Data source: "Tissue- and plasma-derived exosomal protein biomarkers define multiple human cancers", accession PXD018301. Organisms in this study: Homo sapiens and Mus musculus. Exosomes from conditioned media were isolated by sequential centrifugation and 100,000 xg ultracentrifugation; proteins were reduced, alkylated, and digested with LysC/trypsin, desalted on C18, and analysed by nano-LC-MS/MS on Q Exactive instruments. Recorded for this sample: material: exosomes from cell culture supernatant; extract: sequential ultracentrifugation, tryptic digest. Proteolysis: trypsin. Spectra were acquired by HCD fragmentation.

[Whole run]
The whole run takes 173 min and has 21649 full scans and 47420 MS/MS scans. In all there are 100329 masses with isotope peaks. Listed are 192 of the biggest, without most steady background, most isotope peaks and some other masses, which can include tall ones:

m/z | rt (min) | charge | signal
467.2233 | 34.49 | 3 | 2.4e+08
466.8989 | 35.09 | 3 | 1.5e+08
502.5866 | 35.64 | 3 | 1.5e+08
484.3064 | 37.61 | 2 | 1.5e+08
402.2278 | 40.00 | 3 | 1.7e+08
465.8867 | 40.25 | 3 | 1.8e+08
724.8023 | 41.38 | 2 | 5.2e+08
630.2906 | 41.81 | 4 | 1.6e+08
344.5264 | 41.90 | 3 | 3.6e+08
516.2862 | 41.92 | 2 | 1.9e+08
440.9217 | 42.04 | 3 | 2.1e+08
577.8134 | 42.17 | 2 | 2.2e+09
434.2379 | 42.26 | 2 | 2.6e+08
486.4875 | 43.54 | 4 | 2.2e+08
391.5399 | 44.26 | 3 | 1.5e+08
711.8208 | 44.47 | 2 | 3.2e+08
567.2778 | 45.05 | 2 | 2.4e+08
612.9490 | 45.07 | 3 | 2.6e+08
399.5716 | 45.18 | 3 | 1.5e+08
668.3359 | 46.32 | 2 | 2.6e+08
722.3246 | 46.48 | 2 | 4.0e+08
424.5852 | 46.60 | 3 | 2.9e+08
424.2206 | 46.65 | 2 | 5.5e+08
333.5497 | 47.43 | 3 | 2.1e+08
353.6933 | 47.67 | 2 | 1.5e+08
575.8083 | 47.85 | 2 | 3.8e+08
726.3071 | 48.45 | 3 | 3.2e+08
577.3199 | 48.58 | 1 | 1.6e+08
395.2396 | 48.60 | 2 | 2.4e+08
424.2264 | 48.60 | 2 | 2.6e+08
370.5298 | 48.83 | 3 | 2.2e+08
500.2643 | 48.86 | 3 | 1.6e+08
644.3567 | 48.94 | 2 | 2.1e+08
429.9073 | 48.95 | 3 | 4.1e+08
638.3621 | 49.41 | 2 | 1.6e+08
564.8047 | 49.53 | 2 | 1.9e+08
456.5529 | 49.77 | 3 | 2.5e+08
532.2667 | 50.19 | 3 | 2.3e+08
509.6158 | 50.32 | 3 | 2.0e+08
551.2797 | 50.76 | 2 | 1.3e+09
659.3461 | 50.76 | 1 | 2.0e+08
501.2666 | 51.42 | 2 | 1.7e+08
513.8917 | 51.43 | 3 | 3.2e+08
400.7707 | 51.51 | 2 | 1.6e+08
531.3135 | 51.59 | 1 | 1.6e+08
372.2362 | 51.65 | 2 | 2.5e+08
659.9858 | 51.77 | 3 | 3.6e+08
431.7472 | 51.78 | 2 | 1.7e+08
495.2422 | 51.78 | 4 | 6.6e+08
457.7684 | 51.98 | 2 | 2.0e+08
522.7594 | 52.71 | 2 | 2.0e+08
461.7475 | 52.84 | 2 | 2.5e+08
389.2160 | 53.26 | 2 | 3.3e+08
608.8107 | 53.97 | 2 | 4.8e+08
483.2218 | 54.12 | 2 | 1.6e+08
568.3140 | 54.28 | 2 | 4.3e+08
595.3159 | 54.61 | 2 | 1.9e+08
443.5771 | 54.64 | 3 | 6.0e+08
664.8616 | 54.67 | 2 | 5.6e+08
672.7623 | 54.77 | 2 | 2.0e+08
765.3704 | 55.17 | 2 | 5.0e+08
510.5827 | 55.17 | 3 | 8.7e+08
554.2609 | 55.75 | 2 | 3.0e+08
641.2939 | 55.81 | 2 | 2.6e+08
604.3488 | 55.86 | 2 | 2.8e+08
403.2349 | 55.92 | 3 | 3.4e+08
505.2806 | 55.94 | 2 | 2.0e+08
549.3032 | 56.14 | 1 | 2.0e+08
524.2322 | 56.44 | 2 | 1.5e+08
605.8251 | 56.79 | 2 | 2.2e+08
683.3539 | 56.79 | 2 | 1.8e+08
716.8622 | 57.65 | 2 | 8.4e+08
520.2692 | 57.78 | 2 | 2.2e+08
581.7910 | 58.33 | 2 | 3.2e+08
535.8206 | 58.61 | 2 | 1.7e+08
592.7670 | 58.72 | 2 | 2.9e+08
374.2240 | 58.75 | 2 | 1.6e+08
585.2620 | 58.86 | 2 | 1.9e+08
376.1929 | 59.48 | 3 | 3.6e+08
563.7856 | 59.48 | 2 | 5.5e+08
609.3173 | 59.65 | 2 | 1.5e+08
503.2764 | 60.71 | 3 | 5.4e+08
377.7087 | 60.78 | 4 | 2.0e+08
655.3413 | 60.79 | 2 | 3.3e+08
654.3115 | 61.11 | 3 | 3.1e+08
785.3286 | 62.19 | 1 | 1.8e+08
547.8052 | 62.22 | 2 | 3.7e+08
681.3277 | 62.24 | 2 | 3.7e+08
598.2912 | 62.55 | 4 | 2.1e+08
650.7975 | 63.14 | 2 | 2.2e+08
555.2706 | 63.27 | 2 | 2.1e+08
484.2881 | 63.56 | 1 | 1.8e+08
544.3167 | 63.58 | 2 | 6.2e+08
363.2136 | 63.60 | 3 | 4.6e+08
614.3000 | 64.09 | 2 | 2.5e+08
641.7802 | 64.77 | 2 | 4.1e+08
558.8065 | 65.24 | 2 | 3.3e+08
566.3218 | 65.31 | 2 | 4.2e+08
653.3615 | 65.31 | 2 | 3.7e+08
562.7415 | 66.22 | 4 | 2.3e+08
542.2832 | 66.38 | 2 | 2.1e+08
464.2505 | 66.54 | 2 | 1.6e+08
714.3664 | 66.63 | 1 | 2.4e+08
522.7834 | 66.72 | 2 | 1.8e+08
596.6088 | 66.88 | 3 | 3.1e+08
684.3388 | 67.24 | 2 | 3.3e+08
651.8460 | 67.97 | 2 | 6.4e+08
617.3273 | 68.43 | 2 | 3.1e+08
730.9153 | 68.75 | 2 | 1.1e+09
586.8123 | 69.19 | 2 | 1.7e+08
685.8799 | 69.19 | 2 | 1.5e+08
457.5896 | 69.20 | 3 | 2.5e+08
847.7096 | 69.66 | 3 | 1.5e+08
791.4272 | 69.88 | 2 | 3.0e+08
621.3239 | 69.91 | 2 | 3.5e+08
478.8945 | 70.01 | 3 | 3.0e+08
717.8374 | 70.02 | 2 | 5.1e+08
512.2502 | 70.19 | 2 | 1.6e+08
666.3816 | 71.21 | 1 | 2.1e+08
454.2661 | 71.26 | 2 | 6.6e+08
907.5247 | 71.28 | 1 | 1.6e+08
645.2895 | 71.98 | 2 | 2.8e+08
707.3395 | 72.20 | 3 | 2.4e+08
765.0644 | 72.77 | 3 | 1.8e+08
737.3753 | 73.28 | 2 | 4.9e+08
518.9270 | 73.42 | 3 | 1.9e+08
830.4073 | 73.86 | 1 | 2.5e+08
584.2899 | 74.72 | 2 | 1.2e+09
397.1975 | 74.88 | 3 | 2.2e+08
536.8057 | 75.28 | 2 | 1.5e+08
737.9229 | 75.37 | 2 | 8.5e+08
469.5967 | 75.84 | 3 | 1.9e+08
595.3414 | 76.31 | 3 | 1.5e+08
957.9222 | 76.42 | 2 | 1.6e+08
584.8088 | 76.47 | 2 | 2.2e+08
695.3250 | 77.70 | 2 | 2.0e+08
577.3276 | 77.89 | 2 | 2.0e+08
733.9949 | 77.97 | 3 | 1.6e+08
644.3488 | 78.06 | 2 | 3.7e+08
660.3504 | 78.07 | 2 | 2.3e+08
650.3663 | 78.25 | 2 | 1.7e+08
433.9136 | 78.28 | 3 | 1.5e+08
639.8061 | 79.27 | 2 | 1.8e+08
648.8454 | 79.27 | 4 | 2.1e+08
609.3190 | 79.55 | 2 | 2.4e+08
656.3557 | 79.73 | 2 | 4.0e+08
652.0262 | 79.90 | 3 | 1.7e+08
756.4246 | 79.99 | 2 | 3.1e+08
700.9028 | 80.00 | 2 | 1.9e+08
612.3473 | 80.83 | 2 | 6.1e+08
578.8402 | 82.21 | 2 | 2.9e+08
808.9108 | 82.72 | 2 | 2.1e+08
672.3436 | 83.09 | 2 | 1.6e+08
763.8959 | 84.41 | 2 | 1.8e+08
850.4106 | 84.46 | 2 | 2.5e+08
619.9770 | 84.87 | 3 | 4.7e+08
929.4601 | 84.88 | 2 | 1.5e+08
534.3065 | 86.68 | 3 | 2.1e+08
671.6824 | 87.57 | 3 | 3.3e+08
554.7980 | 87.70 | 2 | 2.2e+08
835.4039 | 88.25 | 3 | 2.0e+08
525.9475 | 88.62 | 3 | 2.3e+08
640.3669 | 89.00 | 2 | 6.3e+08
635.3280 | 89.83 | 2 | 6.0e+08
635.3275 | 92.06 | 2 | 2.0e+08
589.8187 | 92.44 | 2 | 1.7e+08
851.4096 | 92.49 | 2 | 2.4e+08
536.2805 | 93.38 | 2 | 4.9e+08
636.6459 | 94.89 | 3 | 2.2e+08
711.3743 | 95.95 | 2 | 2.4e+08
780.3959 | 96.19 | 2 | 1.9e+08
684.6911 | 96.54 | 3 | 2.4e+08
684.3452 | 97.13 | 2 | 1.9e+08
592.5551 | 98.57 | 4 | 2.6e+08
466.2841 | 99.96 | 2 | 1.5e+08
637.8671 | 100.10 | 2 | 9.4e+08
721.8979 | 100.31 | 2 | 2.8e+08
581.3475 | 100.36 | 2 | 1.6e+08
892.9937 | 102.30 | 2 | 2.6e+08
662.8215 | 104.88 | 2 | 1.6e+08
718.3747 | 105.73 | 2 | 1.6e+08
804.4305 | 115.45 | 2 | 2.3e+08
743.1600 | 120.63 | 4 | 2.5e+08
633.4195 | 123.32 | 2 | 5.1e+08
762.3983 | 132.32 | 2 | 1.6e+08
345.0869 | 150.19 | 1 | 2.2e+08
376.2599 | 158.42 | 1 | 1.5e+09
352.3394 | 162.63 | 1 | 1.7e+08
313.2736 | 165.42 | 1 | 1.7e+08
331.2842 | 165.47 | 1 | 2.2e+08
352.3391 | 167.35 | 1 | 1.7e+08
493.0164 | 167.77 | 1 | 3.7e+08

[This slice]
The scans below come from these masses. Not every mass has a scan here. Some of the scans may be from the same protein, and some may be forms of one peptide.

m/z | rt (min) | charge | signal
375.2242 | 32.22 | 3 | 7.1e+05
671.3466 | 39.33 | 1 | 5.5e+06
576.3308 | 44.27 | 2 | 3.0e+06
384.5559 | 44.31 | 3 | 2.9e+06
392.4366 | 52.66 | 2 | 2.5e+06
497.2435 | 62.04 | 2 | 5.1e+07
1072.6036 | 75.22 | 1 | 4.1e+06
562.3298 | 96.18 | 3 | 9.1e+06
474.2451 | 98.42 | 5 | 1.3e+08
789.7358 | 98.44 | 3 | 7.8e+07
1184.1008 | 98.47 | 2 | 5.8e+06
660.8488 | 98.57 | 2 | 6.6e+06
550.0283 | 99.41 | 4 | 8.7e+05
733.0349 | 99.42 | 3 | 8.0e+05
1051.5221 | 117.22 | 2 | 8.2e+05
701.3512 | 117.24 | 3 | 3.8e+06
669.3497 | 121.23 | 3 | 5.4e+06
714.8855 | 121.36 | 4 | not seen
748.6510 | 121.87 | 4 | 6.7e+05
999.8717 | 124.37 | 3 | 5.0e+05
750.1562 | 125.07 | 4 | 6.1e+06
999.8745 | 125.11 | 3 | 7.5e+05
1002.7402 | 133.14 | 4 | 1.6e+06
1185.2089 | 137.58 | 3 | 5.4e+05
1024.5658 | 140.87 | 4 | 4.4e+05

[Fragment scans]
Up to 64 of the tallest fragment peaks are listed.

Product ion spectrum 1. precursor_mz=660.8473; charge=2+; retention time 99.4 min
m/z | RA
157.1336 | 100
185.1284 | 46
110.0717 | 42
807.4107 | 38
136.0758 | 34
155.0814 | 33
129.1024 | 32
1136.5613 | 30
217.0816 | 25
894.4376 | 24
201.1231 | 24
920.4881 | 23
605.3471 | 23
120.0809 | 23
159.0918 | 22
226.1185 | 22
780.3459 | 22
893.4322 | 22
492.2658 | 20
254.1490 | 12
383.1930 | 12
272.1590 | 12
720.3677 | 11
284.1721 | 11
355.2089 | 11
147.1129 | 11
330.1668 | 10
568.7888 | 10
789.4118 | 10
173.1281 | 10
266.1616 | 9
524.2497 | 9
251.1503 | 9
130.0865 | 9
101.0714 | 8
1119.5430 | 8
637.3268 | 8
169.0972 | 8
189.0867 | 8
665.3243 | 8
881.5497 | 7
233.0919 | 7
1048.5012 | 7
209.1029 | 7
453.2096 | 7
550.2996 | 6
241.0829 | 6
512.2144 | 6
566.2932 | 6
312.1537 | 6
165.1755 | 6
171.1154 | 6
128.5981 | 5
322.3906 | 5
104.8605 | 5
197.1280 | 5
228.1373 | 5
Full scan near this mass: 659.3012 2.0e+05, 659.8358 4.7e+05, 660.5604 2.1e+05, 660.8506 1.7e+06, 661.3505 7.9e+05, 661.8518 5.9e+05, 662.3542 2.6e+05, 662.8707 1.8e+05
Matches:
* ALSELSDLHAHK (99%)
Source protein: Hemoglobin subunit alpha (HBA, P01966, Bos taurus) (or a close relative), a common contaminant
Peak annotations:
147.11: y1
284.17: y2
355.21: y3
492.27: y4
605.35: y5
720.37: y6
807.41: y7
920.49: y8
1136.56: y10
568.79: y10 2+
185.13: b2
272.16: b3
129.10: y1-H2O
130.09: y1-NH3
266.16: y2-H2O
789.41: y7-H2O
1119.54: y10-NH3
254.15: b3-H2O
383.19: b4-H2O
157.13: a2
173.13: internal LS-CO
189.09: internal SE-CO
201.12: internal LS
209.10: internal HA
217.08: internal SE
251.15: internal LH
312.15: internal LSE-H2O
330.17: internal LSE
453.21: internal SDLH
110.07: H immonium

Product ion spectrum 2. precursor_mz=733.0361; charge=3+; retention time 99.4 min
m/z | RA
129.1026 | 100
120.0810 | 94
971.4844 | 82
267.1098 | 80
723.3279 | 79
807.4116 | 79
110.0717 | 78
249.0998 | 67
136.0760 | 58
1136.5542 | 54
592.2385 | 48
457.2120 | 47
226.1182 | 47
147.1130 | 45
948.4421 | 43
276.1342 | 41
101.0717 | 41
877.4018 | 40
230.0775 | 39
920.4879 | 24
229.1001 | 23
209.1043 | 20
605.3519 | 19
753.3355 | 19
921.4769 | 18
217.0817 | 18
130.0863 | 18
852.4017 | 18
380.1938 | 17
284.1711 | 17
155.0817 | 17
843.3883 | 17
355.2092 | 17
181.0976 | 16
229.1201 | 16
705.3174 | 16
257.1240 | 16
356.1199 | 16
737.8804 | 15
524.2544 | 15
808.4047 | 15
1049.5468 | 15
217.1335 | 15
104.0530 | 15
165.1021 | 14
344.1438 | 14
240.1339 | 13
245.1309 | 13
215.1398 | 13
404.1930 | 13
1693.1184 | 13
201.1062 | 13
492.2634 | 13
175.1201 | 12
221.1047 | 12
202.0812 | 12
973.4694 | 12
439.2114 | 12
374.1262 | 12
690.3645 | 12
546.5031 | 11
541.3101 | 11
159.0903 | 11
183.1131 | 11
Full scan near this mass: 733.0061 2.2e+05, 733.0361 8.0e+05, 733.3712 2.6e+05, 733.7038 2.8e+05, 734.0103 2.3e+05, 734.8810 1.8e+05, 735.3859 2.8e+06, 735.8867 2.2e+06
Relative to scan 1, this peptide measures about 876.41 Da heavier. Recurring here: scan 1's y1, y2, y3, y4, y5, y7, y8 and y10.
Matches:
* EHLDDLPGALSELSDLHAHK (99%)
Source protein: Hemoglobin subunit alpha (HBA, P01966, Bos taurus) (or a close relative), a common contaminant
Peak annotations:
147.11: y1
284.17: y2
355.21: y3
492.26: y4
605.35: y5
807.41: y7
920.49: y8
1049.55: y9
1136.55: y10
737.88: y14 2+
267.11: b2
380.19: b3
723.33: b6
877.40: b8
439.21: b8 2+
948.44: b9
129.10: y1-H2O
130.09: y1-NH3
249.10: b2-H2O
592.24: b5-H2O
705.32: b6-H2O
155.08: internal PG
209.10: internal HA
217.08: internal SE
226.12: internal PGA
229.12: internal LD
344.14: internal LDD
110.07: H immonium

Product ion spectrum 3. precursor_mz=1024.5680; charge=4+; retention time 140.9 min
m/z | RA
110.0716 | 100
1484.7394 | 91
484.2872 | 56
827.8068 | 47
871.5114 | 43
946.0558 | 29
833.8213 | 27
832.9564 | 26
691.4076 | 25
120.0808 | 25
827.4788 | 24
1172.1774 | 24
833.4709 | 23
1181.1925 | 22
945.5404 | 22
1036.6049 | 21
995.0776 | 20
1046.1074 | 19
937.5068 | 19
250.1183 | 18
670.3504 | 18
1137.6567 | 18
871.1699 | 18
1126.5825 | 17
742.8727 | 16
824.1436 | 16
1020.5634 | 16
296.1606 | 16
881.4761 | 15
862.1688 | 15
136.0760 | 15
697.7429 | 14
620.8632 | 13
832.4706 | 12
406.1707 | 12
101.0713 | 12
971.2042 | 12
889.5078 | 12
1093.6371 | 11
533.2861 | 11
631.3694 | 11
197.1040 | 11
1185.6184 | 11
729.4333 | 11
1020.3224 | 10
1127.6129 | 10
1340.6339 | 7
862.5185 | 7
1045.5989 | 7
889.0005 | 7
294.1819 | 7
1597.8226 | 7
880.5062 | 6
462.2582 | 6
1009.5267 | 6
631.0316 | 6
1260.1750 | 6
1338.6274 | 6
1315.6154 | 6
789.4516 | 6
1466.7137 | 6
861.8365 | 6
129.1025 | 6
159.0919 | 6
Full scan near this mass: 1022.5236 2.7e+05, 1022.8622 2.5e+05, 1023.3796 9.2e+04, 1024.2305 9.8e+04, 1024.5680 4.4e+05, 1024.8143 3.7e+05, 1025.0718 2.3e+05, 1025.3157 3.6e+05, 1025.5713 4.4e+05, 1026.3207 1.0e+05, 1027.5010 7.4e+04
Matches:
* LRVDPVNFKLLSH[Carbamidomethyl]SLLVTLASHLPSDFTPAVHASLDK (25%)
* LRVDPVNFK[Carbamidomethyl]LLSHSLLVTLASHLPSDFTPAVHASLDK (15%)
* something else (60%)
Positional isomers that this scan does not fully resolve.
Source protein: Hemoglobin subunit alpha (HBA, P01966, Bos taurus) (or a close relative), a common contaminant, if the peptide is right
Peak annotations under the best match:
462.26: y4
533.29: y5
670.35: y6
937.51: y9
1185.62: y11
1484.74: y14
742.87: y14 2+
1597.82: y15
1260.18: y24 2+
484.29: b4
832.47: b14 2+
889.00: b15 2+
945.54: b16 2+
995.08: b17 2+
1045.60: b18 2+
1137.66: b20 2+
1181.19: b21 2+
833.47: b22 3+
871.17: b23 3+
129.10: y1-H2O
1020.56: y10-H2O
1466.71: y14-H2O
880.51: b15-NH3 2+
1036.60: b18-H2O 2+
1093.64: b19-NH3 2+
1172.18: b21-H2O 2+
1020.32: prec-NH3 4+
110.07: H immonium
120.08: F immonium
871.51: b23 3+ iso1
889.51: b15 2+ iso1

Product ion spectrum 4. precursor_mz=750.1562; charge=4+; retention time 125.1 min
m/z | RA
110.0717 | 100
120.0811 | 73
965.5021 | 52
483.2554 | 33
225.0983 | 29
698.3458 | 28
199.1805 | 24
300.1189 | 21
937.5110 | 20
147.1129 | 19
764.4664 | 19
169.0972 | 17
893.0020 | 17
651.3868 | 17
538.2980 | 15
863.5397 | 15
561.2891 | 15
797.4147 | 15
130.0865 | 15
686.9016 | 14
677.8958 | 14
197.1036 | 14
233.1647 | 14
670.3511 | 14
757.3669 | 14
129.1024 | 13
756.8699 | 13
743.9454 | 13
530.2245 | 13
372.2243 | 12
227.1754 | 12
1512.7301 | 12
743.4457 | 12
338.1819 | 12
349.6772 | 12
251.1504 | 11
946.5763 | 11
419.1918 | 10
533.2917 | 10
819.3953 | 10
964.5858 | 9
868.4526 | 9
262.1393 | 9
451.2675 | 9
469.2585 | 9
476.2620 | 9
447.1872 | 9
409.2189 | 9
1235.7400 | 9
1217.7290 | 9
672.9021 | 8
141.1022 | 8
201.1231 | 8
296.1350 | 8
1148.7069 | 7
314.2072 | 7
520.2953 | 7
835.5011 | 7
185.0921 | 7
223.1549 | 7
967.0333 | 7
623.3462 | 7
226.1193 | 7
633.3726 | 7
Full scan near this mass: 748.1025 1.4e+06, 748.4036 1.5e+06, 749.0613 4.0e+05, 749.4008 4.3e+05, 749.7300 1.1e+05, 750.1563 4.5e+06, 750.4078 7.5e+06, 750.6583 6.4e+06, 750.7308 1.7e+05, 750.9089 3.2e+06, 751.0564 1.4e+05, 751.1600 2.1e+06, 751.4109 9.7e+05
Matches:
* LLSHSLLVTLASHLPSDFTPAVHAS[Formyl]LDK (85%)
* something else (15%)
Source protein: Hemoglobin subunit alpha (HBA, P01966, Bos taurus) (or a close relative), a common contaminant
Peak annotations:
147.11: y1
262.14: y2
561.29: y5
698.35: y6
349.68: y6 2+
797.41: y7
868.45: y8
965.50: y9
483.26: y9 2+
1512.73: y14
756.87: y14 2+
227.18: b2
314.21: b3
451.27: b4
538.30: b5
651.39: b6
764.47: b7
863.54: b8
964.59: b9
1148.71: b11
1235.74: b12
686.90: b13 2+
743.45: b14 2+
893.00: b17 2+
129.10: y1-H2O
130.09: y1-NH3
520.30: b5-H2O
633.37: b6-H2O
946.58: b9-H2O
1217.73: b12-H2O
677.90: b13-H2O 2+
199.18: a2
141.10: internal PA-CO
169.10: internal PA
185.09: internal PS
197.10: internal SH-CO
201.12: internal LS
223.15: internal HL-CO
225.10: internal SH
251.15: internal HL
296.14: internal ASH
300.12: internal PSD
338.18: internal LSH
409.22: internal LASH
447.19: internal PSDF
476.26: internal PAVHA
110.07: H immonium
120.08: F immonium
743.95: b14 2+ iso1
757.37: y14 2+ iso1

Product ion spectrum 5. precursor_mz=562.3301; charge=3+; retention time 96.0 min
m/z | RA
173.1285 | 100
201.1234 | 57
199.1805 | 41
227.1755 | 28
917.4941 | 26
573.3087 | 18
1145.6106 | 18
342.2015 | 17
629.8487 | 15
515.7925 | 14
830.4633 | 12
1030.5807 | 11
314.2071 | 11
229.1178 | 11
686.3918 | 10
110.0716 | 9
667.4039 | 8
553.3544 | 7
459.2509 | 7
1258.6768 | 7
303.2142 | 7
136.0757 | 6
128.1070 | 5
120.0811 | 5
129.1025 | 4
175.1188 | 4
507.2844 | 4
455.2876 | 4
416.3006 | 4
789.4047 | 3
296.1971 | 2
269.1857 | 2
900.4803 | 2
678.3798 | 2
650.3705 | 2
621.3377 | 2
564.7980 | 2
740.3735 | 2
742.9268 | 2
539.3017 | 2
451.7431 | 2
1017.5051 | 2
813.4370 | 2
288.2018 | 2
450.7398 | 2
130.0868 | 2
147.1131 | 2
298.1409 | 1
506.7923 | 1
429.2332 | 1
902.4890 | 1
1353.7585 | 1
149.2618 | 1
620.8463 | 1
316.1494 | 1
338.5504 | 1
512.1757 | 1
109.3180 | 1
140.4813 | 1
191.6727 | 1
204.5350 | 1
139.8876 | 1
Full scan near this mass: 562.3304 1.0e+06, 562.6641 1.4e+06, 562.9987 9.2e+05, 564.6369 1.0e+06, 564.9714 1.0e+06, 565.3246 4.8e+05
Matches:
* SLILLDLSYNHLRK (99%)
Source protein: Fibromodulin (FMOD, Q06828)
Peak annotations:
147.11: y1
303.21: y2
416.30: y3
553.35: y4
667.40: y5
830.46: y6
917.49: y7
459.25: y7 2+
1030.58: y8
515.79: y8 2+
1145.61: y9
573.31: y9 2+
629.85: y10 2+
686.39: y11 2+
742.93: y12 2+
201.12: b2
314.21: b3
129.10: y1-H2O
130.09: y1-NH3
650.37: y5-NH3
813.44: y6-NH3
450.74: y7-NH3 2+
506.79: y8-H2O 2+
507.28: y8-NH3 2+
564.80: y9-NH3 2+
620.85: y10-H2O 2+
621.34: y10-NH3 2+
1353.76: y11-H2O
296.20: b3-H2O
173.13: a2
199.18: internal LI-CO
227.18: internal LI
229.12: internal LD
298.14: internal DLS-H2O
316.15: internal DLS
342.20: internal LLD
429.23: internal LDLS
455.29: internal ILLD
110.07: H immonium
136.08: Y immonium

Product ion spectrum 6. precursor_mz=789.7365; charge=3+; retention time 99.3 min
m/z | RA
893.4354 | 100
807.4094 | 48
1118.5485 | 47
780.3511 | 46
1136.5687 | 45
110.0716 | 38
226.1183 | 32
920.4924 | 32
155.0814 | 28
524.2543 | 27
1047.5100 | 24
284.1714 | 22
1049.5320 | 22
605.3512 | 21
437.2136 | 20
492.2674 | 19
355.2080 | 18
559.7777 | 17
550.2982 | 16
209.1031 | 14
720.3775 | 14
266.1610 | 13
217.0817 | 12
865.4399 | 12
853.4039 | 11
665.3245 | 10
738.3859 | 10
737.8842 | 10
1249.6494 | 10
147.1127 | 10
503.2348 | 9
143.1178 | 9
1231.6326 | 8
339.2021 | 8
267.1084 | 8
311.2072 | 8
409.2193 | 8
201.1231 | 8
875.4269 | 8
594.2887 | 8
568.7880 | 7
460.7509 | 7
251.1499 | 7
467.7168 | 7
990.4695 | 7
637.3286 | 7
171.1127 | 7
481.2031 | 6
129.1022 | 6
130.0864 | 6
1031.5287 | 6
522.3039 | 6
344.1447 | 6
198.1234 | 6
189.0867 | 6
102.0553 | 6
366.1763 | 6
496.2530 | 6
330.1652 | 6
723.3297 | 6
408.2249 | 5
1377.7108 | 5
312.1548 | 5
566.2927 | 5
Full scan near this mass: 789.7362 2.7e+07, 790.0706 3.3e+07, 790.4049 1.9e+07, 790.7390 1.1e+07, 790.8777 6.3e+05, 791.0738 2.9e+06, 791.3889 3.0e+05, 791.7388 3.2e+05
Relative to scan 2, the neutral mass is about 170.10 Da heavier. The peaks in common include scan 2's y3, y4, y5, y7, y8, y9, y10 and y14 2+. Shifted by that mass, divided by the ion's charge: that scan's b2 to 437.21 (b4 here), b3 to 550.30 (b5 here), b6 to 893.44 (b8 here), b8 to 1047.51 (b10 here), b8 2+ to 524.25 (b10 2+ here).
Matches:
* AVEHLDDLPGALSELSDLHAHK (99%)
Source protein: Hemoglobin subunit alpha (HBA, P01966, Bos taurus) (or a close relative), a common contaminant
Peak annotations:
147.11: y1
284.17: y2
355.21: y3
492.27: y4
605.35: y5
720.38: y6
807.41: y7
920.49: y8
460.75: y8 2+
1049.53: y9
1136.57: y10
568.79: y10 2+
1249.65: y11
1377.71: y13
737.88: y14 2+
171.11: b2
437.21: b4
550.30: b5
665.32: b6
780.35: b7
893.44: b8
1047.51: b10
524.25: b10 2+
1118.55: b11
559.78: b11 2+
1231.63: b12
129.10: y1-H2O
130.09: y1-NH3
266.16: y2-H2O
1031.53: y9-H2O
875.43: b8-H2O
143.12: a2
409.22: a4
522.30: a5
637.33: a6
865.44: a8
155.08: internal PG
189.09: internal SE-CO
201.12: internal LS
209.10: internal HA
217.08: internal SE
226.12: internal PGA
251.15: internal HL
267.11: internal EH
312.15: internal LSE-H2O
330.17: internal LSE
339.20: internal LPGA
344.14: internal LDD
366.18: internal VEH
481.20: internal HLDD
102.06: E immonium
110.07: H immonium
738.39: y14 2+ iso1

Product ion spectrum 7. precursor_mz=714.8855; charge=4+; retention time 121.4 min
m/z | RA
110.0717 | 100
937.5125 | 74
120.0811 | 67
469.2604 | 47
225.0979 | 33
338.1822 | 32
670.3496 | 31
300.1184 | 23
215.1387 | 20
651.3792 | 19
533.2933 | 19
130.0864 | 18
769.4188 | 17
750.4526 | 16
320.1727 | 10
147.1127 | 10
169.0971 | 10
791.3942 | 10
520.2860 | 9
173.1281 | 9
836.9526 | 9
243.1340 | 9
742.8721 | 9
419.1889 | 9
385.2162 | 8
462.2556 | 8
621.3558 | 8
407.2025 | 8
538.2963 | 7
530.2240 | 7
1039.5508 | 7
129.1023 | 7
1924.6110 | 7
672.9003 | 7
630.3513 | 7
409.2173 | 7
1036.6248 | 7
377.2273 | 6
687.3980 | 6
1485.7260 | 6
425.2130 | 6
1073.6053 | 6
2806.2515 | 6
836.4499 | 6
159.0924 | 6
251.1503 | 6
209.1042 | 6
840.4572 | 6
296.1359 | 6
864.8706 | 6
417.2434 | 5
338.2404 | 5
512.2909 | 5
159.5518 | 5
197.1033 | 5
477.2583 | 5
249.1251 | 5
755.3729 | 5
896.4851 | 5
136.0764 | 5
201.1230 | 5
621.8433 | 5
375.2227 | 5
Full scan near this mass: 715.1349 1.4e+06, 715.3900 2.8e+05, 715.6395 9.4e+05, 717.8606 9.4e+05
Matches:
* LSHSLLVTLASHLPSDFTPAVHASLDK (99%)
Source protein: Hemoglobin subunit alpha (HBA, P01966, Bos taurus) (or a close relative), a common contaminant
Peak annotations:
147.11: y1
375.22: y3
462.26: y4
533.29: y5
670.35: y6
769.42: y7
385.22: y7 2+
840.46: y8
937.51: y9
469.26: y9 2+
742.87: y14 2+
201.12: b2
338.18: b3
425.21: b4
538.30: b5
651.38: b6
750.45: b7
630.35: b12 2+
836.45: b16 2+
129.10: y1-H2O
130.09: y1-NH3
320.17: b3-H2O
407.20: b4-H2O
520.29: b5-H2O
417.24: b8-H2O 2+
621.36: b12-H2O 2+
173.13: a2
169.10: internal PA
197.10: internal SH-CO
209.10: internal HA
215.14: internal TL
225.10: internal SH
249.13: internal FT
251.15: internal HL
296.14: internal ASH
300.12: internal PSD
409.22: internal LASH
110.07: H immonium
120.08: F immonium
836.95: b16 2+ iso1

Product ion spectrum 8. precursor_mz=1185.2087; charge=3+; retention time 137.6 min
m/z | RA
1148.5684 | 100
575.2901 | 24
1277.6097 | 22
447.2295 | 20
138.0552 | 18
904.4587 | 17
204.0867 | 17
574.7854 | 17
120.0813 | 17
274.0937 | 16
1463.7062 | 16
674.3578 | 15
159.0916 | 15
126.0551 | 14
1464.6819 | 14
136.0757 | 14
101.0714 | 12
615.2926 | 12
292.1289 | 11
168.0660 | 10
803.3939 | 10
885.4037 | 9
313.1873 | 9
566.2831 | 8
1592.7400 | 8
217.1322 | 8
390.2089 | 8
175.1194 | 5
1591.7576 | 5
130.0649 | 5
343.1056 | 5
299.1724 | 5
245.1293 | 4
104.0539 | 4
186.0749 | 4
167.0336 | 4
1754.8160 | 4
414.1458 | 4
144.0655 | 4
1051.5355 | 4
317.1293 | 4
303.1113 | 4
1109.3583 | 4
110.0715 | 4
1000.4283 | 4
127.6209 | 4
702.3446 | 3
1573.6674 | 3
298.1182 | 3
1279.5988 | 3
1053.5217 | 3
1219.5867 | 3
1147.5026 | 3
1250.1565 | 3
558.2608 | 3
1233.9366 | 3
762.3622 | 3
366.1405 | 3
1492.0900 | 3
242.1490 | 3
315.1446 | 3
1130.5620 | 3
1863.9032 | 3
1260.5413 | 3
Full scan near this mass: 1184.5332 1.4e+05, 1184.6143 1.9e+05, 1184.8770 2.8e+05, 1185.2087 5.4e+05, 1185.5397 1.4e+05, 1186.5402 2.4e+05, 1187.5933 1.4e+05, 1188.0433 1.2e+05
Matches:
* ALQC[Carbamidomethyl]AAFN[Deamidated]SQEFMGQLYQWEPFTEVQGSQR picked at isotope +2 (35%)
* ALQC[Carbamidomethyl]AAFNSQEFMGQLYQWEPFTEVQGSQR picked at isotope +3 (30%)
* ALQC[Carbamidomethyl]AAFNSQ[Deamidated]EFMGQLYQWEPFTEVQGSQR picked at isotope +2 (10%)
* ALQC[Carbamidomethyl]AAFNSQEFMGQ[Deamidated]LYQWEPFTEVQGSQR picked at isotope +2 (10%)
Deamidation and a 13C precursor both add about 1 Da.
Source protein: ADAMTS-like protein 4 (ADAMTSL4, Q6UY14)
Peak annotations under the best match:
175.12: y1
390.21: y3
447.23: y4
575.29: y5
674.36: y6
803.39: y7
904.46: y8
1148.57: y10
574.79: y10 2+
1277.61: y11
1463.71: y12
1591.76: y13
1754.82: y14
313.19: b3
615.29: b6
762.36: b7
558.26: y5-NH3
1130.56: y10-H2O
566.28: y10-NH3 2+
217.13: internal PF-CO
242.15: internal LQ
245.13: internal PF
292.13: internal YQ
299.17: internal GQL
303.11: internal C[Carbamidomethyl]AA
315.14: internal QW
317.13: internal MGQ
702.34: internal PFTEVQ
101.07: Q immonium
104.05: M immonium
120.08: F immonium
136.08: Y immonium
159.09: W immonium

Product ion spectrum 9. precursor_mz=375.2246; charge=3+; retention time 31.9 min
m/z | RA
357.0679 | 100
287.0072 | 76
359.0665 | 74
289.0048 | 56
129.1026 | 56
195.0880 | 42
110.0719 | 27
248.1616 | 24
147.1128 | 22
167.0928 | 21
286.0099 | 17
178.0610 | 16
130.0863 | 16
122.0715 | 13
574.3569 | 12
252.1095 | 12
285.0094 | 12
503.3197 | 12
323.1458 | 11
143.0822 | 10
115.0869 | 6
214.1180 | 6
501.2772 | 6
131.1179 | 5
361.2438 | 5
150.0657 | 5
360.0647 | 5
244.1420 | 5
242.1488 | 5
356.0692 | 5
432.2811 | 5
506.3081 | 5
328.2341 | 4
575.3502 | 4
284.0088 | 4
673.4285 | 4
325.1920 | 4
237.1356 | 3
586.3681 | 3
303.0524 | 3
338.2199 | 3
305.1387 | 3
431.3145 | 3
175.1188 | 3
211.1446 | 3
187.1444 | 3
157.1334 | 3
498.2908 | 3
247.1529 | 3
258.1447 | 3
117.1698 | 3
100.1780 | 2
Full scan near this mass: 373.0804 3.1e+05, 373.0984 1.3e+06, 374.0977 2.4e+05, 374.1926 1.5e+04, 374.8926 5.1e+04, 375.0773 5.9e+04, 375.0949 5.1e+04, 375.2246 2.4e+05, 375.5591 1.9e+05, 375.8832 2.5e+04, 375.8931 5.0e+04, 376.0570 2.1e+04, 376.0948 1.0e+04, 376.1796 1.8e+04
Matches:
* GHGAKVAAALTK (99%)
Source protein: Hemoglobin subunit alpha (HBA, P01966, Bos taurus) (or a close relative), a common contaminant
Peak annotations:
147.11: y1
248.16: y2
361.24: y3
432.28: y4
503.32: y5
574.36: y6
673.43: y7
195.09: b2
252.11: b3
323.15: b4
129.10: y1-H2O
130.09: y1-NH3
305.14: b4-H2O
167.09: a2
214.12: internal AAA
242.15: internal VAA
110.07: H immonium

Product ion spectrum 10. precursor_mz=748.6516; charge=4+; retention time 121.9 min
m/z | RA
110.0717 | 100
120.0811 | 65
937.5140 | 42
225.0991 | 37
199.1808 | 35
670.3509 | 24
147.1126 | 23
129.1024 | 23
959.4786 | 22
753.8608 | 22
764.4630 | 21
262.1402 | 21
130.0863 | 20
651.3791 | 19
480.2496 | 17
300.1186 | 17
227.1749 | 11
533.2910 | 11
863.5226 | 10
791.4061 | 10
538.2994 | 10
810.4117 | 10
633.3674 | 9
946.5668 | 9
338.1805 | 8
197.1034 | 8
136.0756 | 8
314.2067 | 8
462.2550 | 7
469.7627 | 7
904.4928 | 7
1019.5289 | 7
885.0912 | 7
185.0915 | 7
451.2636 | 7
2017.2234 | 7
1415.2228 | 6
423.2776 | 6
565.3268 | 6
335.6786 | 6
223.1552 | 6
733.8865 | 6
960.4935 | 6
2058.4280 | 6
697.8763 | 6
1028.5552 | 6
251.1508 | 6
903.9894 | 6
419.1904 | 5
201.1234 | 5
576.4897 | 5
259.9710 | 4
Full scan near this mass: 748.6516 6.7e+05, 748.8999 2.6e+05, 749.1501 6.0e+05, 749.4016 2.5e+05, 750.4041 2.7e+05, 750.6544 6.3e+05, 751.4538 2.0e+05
Compared with scan 4, this peptide measures about 6.02 Da lighter. The peaks in common include scan 4's b2, b3, b4, b5, b6, b7, y1 and y2. Shifted by that mass, divided by the ion's charge: that scan's y14 2+ to 753.86.
Matches:
* LLSHSLLVTLASHLPSDFTPAVHASLDK with a sodium ion in place of a proton (+21.982 Da) (unlocalised) (90%)
Source protein: Hemoglobin subunit alpha (HBA, P01966, Bos taurus) (or a close relative), a common contaminant
Peak annotations:
147.11: y1
262.14: y2
462.26: y4
533.29: y5
670.35: y6
335.68: y6 2+
937.51: y9
753.86: y14 2+
810.41: y15 2+
227.17: b2
314.21: b3
451.26: b4
538.30: b5
651.38: b6
764.46: b7
903.99: b17 2+
129.10: y1-H2O
130.09: y1-NH3
633.37: b6-H2O
946.57: b9-H2O
199.18: a2
185.09: internal PS
197.10: internal SH-CO
201.12: internal LS
223.16: internal HL-CO
225.10: internal SH
251.15: internal HL
338.18: internal LSH
110.07: H immonium
120.08: F immonium
904.49: b17 2+ iso1

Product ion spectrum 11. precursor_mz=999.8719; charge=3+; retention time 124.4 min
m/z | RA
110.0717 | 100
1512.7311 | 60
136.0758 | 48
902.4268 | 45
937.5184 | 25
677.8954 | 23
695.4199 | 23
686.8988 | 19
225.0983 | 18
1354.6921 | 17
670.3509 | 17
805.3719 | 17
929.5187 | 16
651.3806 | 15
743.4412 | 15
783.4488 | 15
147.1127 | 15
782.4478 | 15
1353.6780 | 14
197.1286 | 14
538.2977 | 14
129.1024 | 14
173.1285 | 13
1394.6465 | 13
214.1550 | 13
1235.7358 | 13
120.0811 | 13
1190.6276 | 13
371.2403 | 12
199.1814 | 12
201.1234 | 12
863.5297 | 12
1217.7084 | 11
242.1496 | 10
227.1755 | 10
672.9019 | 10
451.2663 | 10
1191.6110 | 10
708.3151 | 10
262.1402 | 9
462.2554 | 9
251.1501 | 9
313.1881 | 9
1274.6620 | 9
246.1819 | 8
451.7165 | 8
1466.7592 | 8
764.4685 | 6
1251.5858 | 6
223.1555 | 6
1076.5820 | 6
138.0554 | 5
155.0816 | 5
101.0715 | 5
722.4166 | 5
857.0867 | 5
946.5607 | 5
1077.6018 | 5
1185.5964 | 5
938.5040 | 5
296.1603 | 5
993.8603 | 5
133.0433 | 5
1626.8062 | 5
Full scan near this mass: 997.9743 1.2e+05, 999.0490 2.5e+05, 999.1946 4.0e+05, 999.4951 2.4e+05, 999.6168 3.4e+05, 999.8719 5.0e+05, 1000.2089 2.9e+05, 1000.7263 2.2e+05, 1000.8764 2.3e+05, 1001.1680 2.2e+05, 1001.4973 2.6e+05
The same neutral mass as scan 4, at another charge. A modification may sit on another residue here, which would move the fragments between the two sites. Shared peaks include that scan's b7, b8, b12, b13 2+, b14 2+, y1, y2 and y14.
Matches:
* LLSHSLLVTLASHLPS[Formyl]DFTPAVHASLDK (60%)
* LLSHSLLVTLASHLPSDFT[Formyl]PAVHASLDK (25%)
* something else (15%)
Positional isomers that this scan does not fully resolve.
Source protein: Hemoglobin subunit alpha (HBA, P01966, Bos taurus) (or a close relative), a common contaminant
Peak annotations under the best match:
147.11: y1
262.14: y2
462.26: y4
670.35: y6
1512.73: y14
227.18: b2
451.27: b4
538.30: b5
651.38: b6
764.47: b7
863.53: b8
1235.74: b12
686.90: b13 2+
743.44: b14 2+
129.10: y1-H2O
677.90: b13-H2O 2+
199.18: a2
993.86: prec-H2O 3+
173.13: internal LS-CO
201.12: internal LS
223.16: internal HL-CO
225.10: internal SH
251.15: internal HL
110.07: H immonium
120.08: F immonium

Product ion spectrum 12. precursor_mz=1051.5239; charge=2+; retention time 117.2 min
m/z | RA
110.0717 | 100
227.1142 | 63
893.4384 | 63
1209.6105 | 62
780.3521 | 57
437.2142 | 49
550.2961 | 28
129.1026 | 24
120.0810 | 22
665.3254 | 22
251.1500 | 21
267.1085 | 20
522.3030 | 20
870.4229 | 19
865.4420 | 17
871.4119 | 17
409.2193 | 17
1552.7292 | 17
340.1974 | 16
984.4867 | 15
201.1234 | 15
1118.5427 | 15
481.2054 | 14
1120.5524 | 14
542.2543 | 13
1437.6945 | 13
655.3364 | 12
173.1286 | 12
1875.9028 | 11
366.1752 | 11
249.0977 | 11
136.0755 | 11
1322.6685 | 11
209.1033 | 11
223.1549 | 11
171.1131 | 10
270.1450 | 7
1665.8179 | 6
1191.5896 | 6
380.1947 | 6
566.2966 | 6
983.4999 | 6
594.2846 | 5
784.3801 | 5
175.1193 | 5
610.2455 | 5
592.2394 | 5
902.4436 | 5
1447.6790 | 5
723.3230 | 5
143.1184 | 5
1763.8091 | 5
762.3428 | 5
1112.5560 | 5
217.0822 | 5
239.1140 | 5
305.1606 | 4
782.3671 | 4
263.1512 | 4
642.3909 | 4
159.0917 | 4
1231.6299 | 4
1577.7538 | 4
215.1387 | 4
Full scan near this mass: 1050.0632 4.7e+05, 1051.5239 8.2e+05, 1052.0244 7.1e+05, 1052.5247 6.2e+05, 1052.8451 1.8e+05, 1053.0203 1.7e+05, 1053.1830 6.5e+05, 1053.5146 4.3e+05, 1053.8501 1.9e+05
Relative to scan 6, this peptide measures about 265.15 Da lighter. The peaks in common include scan 6's b2, b4, b5, b6, b7, b8, b11 and b12. Shifted by that mass: scan 6's y4 to 227.11 (y2 here), y5 to 340.20 (y3 here), y7 to 542.25 (y5 here), y8 to 655.34 (y6 here), y9 to 784.38 (y7 here).
Matches:
* AVEHLDDLPGALSELSDLHA (99%)
Source protein: Hemoglobin subunit alpha (HBA, P01966, Bos taurus) (or a close relative), a common contaminant
Peak annotations:
227.11: y2
340.20: y3
542.25: y5
655.34: y6
784.38: y7
871.41: y8
984.49: y9
1112.56: y11
1209.61: y12
1437.69: y14
1552.73: y15
1665.82: y16
171.11: b2
437.21: b4
550.30: b5
665.33: b6
780.35: b7
893.44: b8
1118.54: b11
1231.63: b12
1447.68: b14
1875.90: b18
209.10: y2-H2O
1191.59: y12-H2O
762.34: b7-H2O
143.12: a2
409.22: a4
522.30: a5
865.44: a8
173.13: internal LS-CO
201.12: internal LS
217.08: internal SE
223.15: internal HL-CO
239.11: internal EH-CO
249.10: internal EH-H2O
251.15: internal HL
267.11: internal EH
366.18: internal VEH
481.21: internal HLDD
110.07: H immonium

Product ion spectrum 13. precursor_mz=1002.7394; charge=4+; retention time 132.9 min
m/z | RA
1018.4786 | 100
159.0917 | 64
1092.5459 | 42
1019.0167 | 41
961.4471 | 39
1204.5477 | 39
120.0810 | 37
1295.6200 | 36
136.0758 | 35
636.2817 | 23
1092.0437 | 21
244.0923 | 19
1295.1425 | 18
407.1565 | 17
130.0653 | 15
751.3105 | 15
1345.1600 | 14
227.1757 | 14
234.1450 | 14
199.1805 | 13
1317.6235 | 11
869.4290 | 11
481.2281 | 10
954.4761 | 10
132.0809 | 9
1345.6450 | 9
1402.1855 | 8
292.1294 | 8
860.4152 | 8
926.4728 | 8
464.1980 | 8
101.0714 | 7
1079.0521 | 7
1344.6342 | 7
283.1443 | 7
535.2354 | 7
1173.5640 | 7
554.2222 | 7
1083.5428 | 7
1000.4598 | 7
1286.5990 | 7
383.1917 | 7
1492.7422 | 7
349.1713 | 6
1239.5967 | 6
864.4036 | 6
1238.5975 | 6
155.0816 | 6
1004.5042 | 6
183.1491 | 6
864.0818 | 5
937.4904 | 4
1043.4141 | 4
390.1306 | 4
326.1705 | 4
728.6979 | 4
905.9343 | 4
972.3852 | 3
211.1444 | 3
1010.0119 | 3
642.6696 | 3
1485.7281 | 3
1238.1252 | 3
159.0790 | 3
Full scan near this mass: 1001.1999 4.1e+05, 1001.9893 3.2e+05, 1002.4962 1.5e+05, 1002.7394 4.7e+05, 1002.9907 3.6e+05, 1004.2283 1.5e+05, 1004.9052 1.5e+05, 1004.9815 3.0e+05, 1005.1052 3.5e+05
Matches: none found

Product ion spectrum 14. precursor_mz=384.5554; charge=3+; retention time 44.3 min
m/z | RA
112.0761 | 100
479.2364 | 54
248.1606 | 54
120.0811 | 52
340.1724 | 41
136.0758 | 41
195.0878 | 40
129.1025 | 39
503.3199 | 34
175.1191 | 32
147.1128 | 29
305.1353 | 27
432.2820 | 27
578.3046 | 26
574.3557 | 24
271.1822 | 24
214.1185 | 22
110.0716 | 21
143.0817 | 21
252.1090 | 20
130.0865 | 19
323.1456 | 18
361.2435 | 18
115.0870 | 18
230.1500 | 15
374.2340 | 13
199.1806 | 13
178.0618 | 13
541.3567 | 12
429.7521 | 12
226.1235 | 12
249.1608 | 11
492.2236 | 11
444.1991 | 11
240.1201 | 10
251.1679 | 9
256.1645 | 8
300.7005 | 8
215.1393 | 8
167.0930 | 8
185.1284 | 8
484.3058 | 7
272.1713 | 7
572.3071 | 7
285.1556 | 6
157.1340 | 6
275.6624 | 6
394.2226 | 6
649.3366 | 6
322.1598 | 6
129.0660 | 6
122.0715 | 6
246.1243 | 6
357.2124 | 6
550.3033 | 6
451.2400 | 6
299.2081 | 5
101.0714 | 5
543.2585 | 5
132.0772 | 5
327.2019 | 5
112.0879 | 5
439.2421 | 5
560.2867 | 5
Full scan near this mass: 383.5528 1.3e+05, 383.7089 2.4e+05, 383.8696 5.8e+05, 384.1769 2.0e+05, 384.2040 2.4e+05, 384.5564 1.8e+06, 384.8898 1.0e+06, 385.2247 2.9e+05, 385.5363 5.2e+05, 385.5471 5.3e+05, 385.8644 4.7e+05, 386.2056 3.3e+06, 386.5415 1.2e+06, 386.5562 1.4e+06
Relative to scan 9, the neutral mass is about 27.99 Da heavier. The peaks in common include that scan's b3, b4, y1, y2, y3, y4, y5 and y6.
Matches:
* GHGAK[Formyl]VAAALTK (90%)
Source protein: Hemoglobin subunit alpha (HBA, P01966, Bos taurus) (or a close relative), a common contaminant
Peak annotations:
147.11: y1
248.16: y2
361.24: y3
432.28: y4
503.32: y5
574.36: y6
195.09: b2
252.11: b3
323.15: b4
479.24: b5
240.12: b5 2+
578.30: b6
649.34: b7
129.10: y1-H2O
130.09: y1-NH3
230.15: y2-H2O
305.14: b4-H2O
167.09: a2
451.24: a5
101.07: internal GA-CO
115.09: internal AA-CO
129.07: internal GA
143.08: internal AA
157.13: internal AL-CO
185.13: internal AL
214.12: internal AAA
215.14: internal LT
256.16: internal K[Formyl]V
285.16: internal GAK[Formyl]
327.20: internal AK[Formyl]V
357.21: internal AALT
110.07: H immonium

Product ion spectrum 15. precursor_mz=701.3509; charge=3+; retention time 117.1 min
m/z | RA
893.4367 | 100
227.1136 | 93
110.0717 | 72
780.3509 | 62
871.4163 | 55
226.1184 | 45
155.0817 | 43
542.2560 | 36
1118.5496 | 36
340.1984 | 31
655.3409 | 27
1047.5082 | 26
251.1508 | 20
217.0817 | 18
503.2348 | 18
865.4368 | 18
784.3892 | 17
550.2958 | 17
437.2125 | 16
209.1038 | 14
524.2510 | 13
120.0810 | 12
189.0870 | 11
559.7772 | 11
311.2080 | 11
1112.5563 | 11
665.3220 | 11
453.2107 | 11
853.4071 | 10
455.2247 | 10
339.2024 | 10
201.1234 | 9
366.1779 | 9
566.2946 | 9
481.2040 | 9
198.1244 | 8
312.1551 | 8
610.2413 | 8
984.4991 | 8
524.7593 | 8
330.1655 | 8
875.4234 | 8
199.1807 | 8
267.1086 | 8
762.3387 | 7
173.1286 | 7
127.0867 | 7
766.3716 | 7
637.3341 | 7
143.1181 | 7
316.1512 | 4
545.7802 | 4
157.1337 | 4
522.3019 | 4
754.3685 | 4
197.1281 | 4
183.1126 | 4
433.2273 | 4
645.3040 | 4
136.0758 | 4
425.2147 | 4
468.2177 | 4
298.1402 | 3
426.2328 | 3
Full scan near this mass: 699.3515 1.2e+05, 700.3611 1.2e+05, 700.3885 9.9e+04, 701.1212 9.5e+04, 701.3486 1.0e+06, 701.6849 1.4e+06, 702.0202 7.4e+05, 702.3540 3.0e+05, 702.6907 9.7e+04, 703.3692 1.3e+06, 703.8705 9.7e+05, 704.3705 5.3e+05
The same neutral mass as scan 12, in a different charge state and at about the same time. Recurring here: scan 12's y2, y3, y5, y6, y7, y8, y9 and y11.
Matches:
* AVEHLDDLPGALSELSDLHA (99%)
Source protein: Hemoglobin subunit alpha (HBA, P01966, Bos taurus) (or a close relative), a common contaminant
Peak annotations:
227.11: y2
340.20: y3
455.22: y4
542.26: y5
655.34: y6
784.39: y7
871.42: y8
984.50: y9
1112.56: y11
437.21: b4
550.30: b5
665.32: b6
780.35: b7
893.44: b8
1047.51: b10
1118.55: b11
559.78: b11 2+
209.10: y2-H2O
637.33: y6-H2O
766.37: y7-H2O
853.41: y8-H2O
762.34: b7-H2O
875.42: b8-H2O
143.12: a2
522.30: a5
865.44: a8
127.09: internal PG-CO
155.08: internal PG
173.13: internal LS-CO
183.11: internal LS-H2O
189.09: internal SE-CO
201.12: internal LS
217.08: internal SE
226.12: internal PGA
251.15: internal HL
267.11: internal EH
298.14: internal LSD-H2O
312.16: internal LSE-H2O
316.15: internal LSD
330.17: internal LSE
339.20: internal LPGA
366.18: internal VEH
426.23: internal PGALS
453.21: internal SDLH
481.20: internal HLDD
110.07: H immonium

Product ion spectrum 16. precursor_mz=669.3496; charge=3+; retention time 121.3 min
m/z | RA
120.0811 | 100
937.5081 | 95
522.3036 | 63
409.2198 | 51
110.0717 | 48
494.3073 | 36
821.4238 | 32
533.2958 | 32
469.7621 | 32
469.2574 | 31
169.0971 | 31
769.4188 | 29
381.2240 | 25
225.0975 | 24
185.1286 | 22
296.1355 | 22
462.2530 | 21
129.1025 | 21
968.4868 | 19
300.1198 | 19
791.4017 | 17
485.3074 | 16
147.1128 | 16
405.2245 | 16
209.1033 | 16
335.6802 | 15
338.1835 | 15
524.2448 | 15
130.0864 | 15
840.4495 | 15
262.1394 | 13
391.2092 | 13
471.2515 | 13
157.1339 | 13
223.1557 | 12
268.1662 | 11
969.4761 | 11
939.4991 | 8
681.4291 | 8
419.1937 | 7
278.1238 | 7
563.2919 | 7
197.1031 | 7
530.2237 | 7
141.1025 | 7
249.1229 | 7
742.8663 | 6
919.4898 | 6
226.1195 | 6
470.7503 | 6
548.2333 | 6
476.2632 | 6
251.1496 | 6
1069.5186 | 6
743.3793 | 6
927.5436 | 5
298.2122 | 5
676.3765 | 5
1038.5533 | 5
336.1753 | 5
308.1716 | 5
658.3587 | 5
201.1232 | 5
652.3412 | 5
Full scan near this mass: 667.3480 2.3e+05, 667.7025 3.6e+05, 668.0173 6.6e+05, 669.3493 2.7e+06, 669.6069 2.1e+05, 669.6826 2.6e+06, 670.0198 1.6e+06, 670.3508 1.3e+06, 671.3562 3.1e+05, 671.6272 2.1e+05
Against scan 7, this peptide measures about 850.49 Da lighter. The peaks in common include that scan's y1, y4, y5, y7, y8, y9, y9 2+ and y14 2+.
Matches:
* LASHLPSDFTPAVHASLDK (99%)
Source protein: Hemoglobin subunit alpha (HBA, P01966, Bos taurus) (or a close relative), a common contaminant
Peak annotations:
147.11: y1
262.14: y2
462.25: y4
533.30: y5
335.68: y6 2+
769.42: y7
840.45: y8
937.51: y9
469.26: y9 2+
1038.55: y10
742.87: y14 2+
185.13: b2
409.22: b4
522.30: b5
821.42: b8
968.49: b9
1069.52: b10
129.10: y1-H2O
130.09: y1-NH3
652.34: y6-H2O
919.49: y9-H2O
391.21: b4-H2O
157.13: a2
381.22: a4
494.31: a5
141.10: internal PA-CO
169.10: internal PA
197.10: internal SH-CO
201.12: internal SL
209.10: internal HA
223.16: internal HL-CO
225.10: internal SH
249.12: internal FT
251.15: internal HL
268.17: internal PAV
278.12: internal ASH-H2O
296.14: internal ASH
300.12: internal PSD
308.17: internal AVH
338.18: internal SHL
405.22: internal PAVH
476.26: internal PAVHA
548.23: internal PSDFT
563.29: internal PAVHAS
110.07: H immonium
120.08: F immonium
469.76: y9 2+ iso1

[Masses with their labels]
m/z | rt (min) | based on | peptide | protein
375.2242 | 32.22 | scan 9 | GHGAKVAAALTK | HBA of Bos taurus (or a close relative), a contaminant
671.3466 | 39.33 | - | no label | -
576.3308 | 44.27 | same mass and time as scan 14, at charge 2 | GHGAK[Formyl]VAAALTK | HBA of Bos taurus (or a close relative), a contaminant
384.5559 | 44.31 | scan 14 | GHGAK[Formyl]VAAALTK | HBA of Bos taurus (or a close relative), a contaminant
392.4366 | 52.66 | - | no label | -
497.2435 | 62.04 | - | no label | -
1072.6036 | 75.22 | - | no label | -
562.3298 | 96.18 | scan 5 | SLILLDLSYNHLRK | FMOD
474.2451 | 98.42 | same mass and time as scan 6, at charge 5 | AVEHLDDLPGALSELSDLHAHK | HBA of Bos taurus (or a close relative), a contaminant
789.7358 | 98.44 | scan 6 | AVEHLDDLPGALSELSDLHAHK | HBA of Bos taurus (or a close relative), a contaminant
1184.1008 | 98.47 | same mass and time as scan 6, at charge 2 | AVEHLDDLPGALSELSDLHAHK | HBA of Bos taurus (or a close relative), a contaminant
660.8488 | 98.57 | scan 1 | ALSELSDLHAHK | HBA of Bos taurus (or a close relative), a contaminant
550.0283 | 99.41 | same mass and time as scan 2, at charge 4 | EHLDDLPGALSELSDLHAHK | HBA of Bos taurus (or a close relative), a contaminant
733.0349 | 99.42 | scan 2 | EHLDDLPGALSELSDLHAHK | HBA of Bos taurus (or a close relative), a contaminant
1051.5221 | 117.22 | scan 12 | AVEHLDDLPGALSELSDLHA | HBA of Bos taurus (or a close relative), a contaminant
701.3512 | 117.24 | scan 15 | AVEHLDDLPGALSELSDLHA | HBA of Bos taurus (or a close relative), a contaminant
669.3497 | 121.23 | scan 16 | LASHLPSDFTPAVHASLDK | HBA of Bos taurus (or a close relative), a contaminant
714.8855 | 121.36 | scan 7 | LSHSLLVTLASHLPSDFTPAVHASLDK | HBA of Bos taurus (or a close relative), a contaminant
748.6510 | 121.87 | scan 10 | LLSHSLLVTLASHLPSDFTPAVHASLDK, carrying a sodium ion in place of a proton (+21.982 Da) at an undetermined site | HBA of Bos taurus (or a close relative), a contaminant
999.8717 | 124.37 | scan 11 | LLSHSLLVTLASHLPS[Formyl]DFTPAVHASLDK (site uncertain) | HBA of Bos taurus (or a close relative), a contaminant
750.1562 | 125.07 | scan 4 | LLSHSLLVTLASHLPSDFTPAVHAS[Formyl]LDK | HBA of Bos taurus (or a close relative), a contaminant
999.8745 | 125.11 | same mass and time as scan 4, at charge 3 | LLSHSLLVTLASHLPSDFTPAVHAS[Formyl]LDK | HBA of Bos taurus (or a close relative), a contaminant
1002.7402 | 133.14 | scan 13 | no label | -
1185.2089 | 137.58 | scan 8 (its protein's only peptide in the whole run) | ALQC[Carbamidomethyl]AAFN[Deamidated]SQEFMGQLYQWEPFTEVQGSQR picked at isotope +2 (uncertain) | ADAMTSL4 (rests on one peptide)
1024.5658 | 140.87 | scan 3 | LRVDPVNFKLLSH[Carbamidomethyl]SLLVTLASHLPSDFTPAVHASLDK (only a guess) | HBA of Bos taurus (or a close relative), a contaminant, if the peptide is right

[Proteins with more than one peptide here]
- Scans 1, 2, 4, 6, 7, 9, 10, 11, 12, 14, 15 and 16: 8 peptides of Hemoglobin subunit alpha (HBA, P01966, Bos taurus), a common contaminant. These scans cover residues 58-91 and 101-128 of its 142 residues. Scan 3 may belong here too.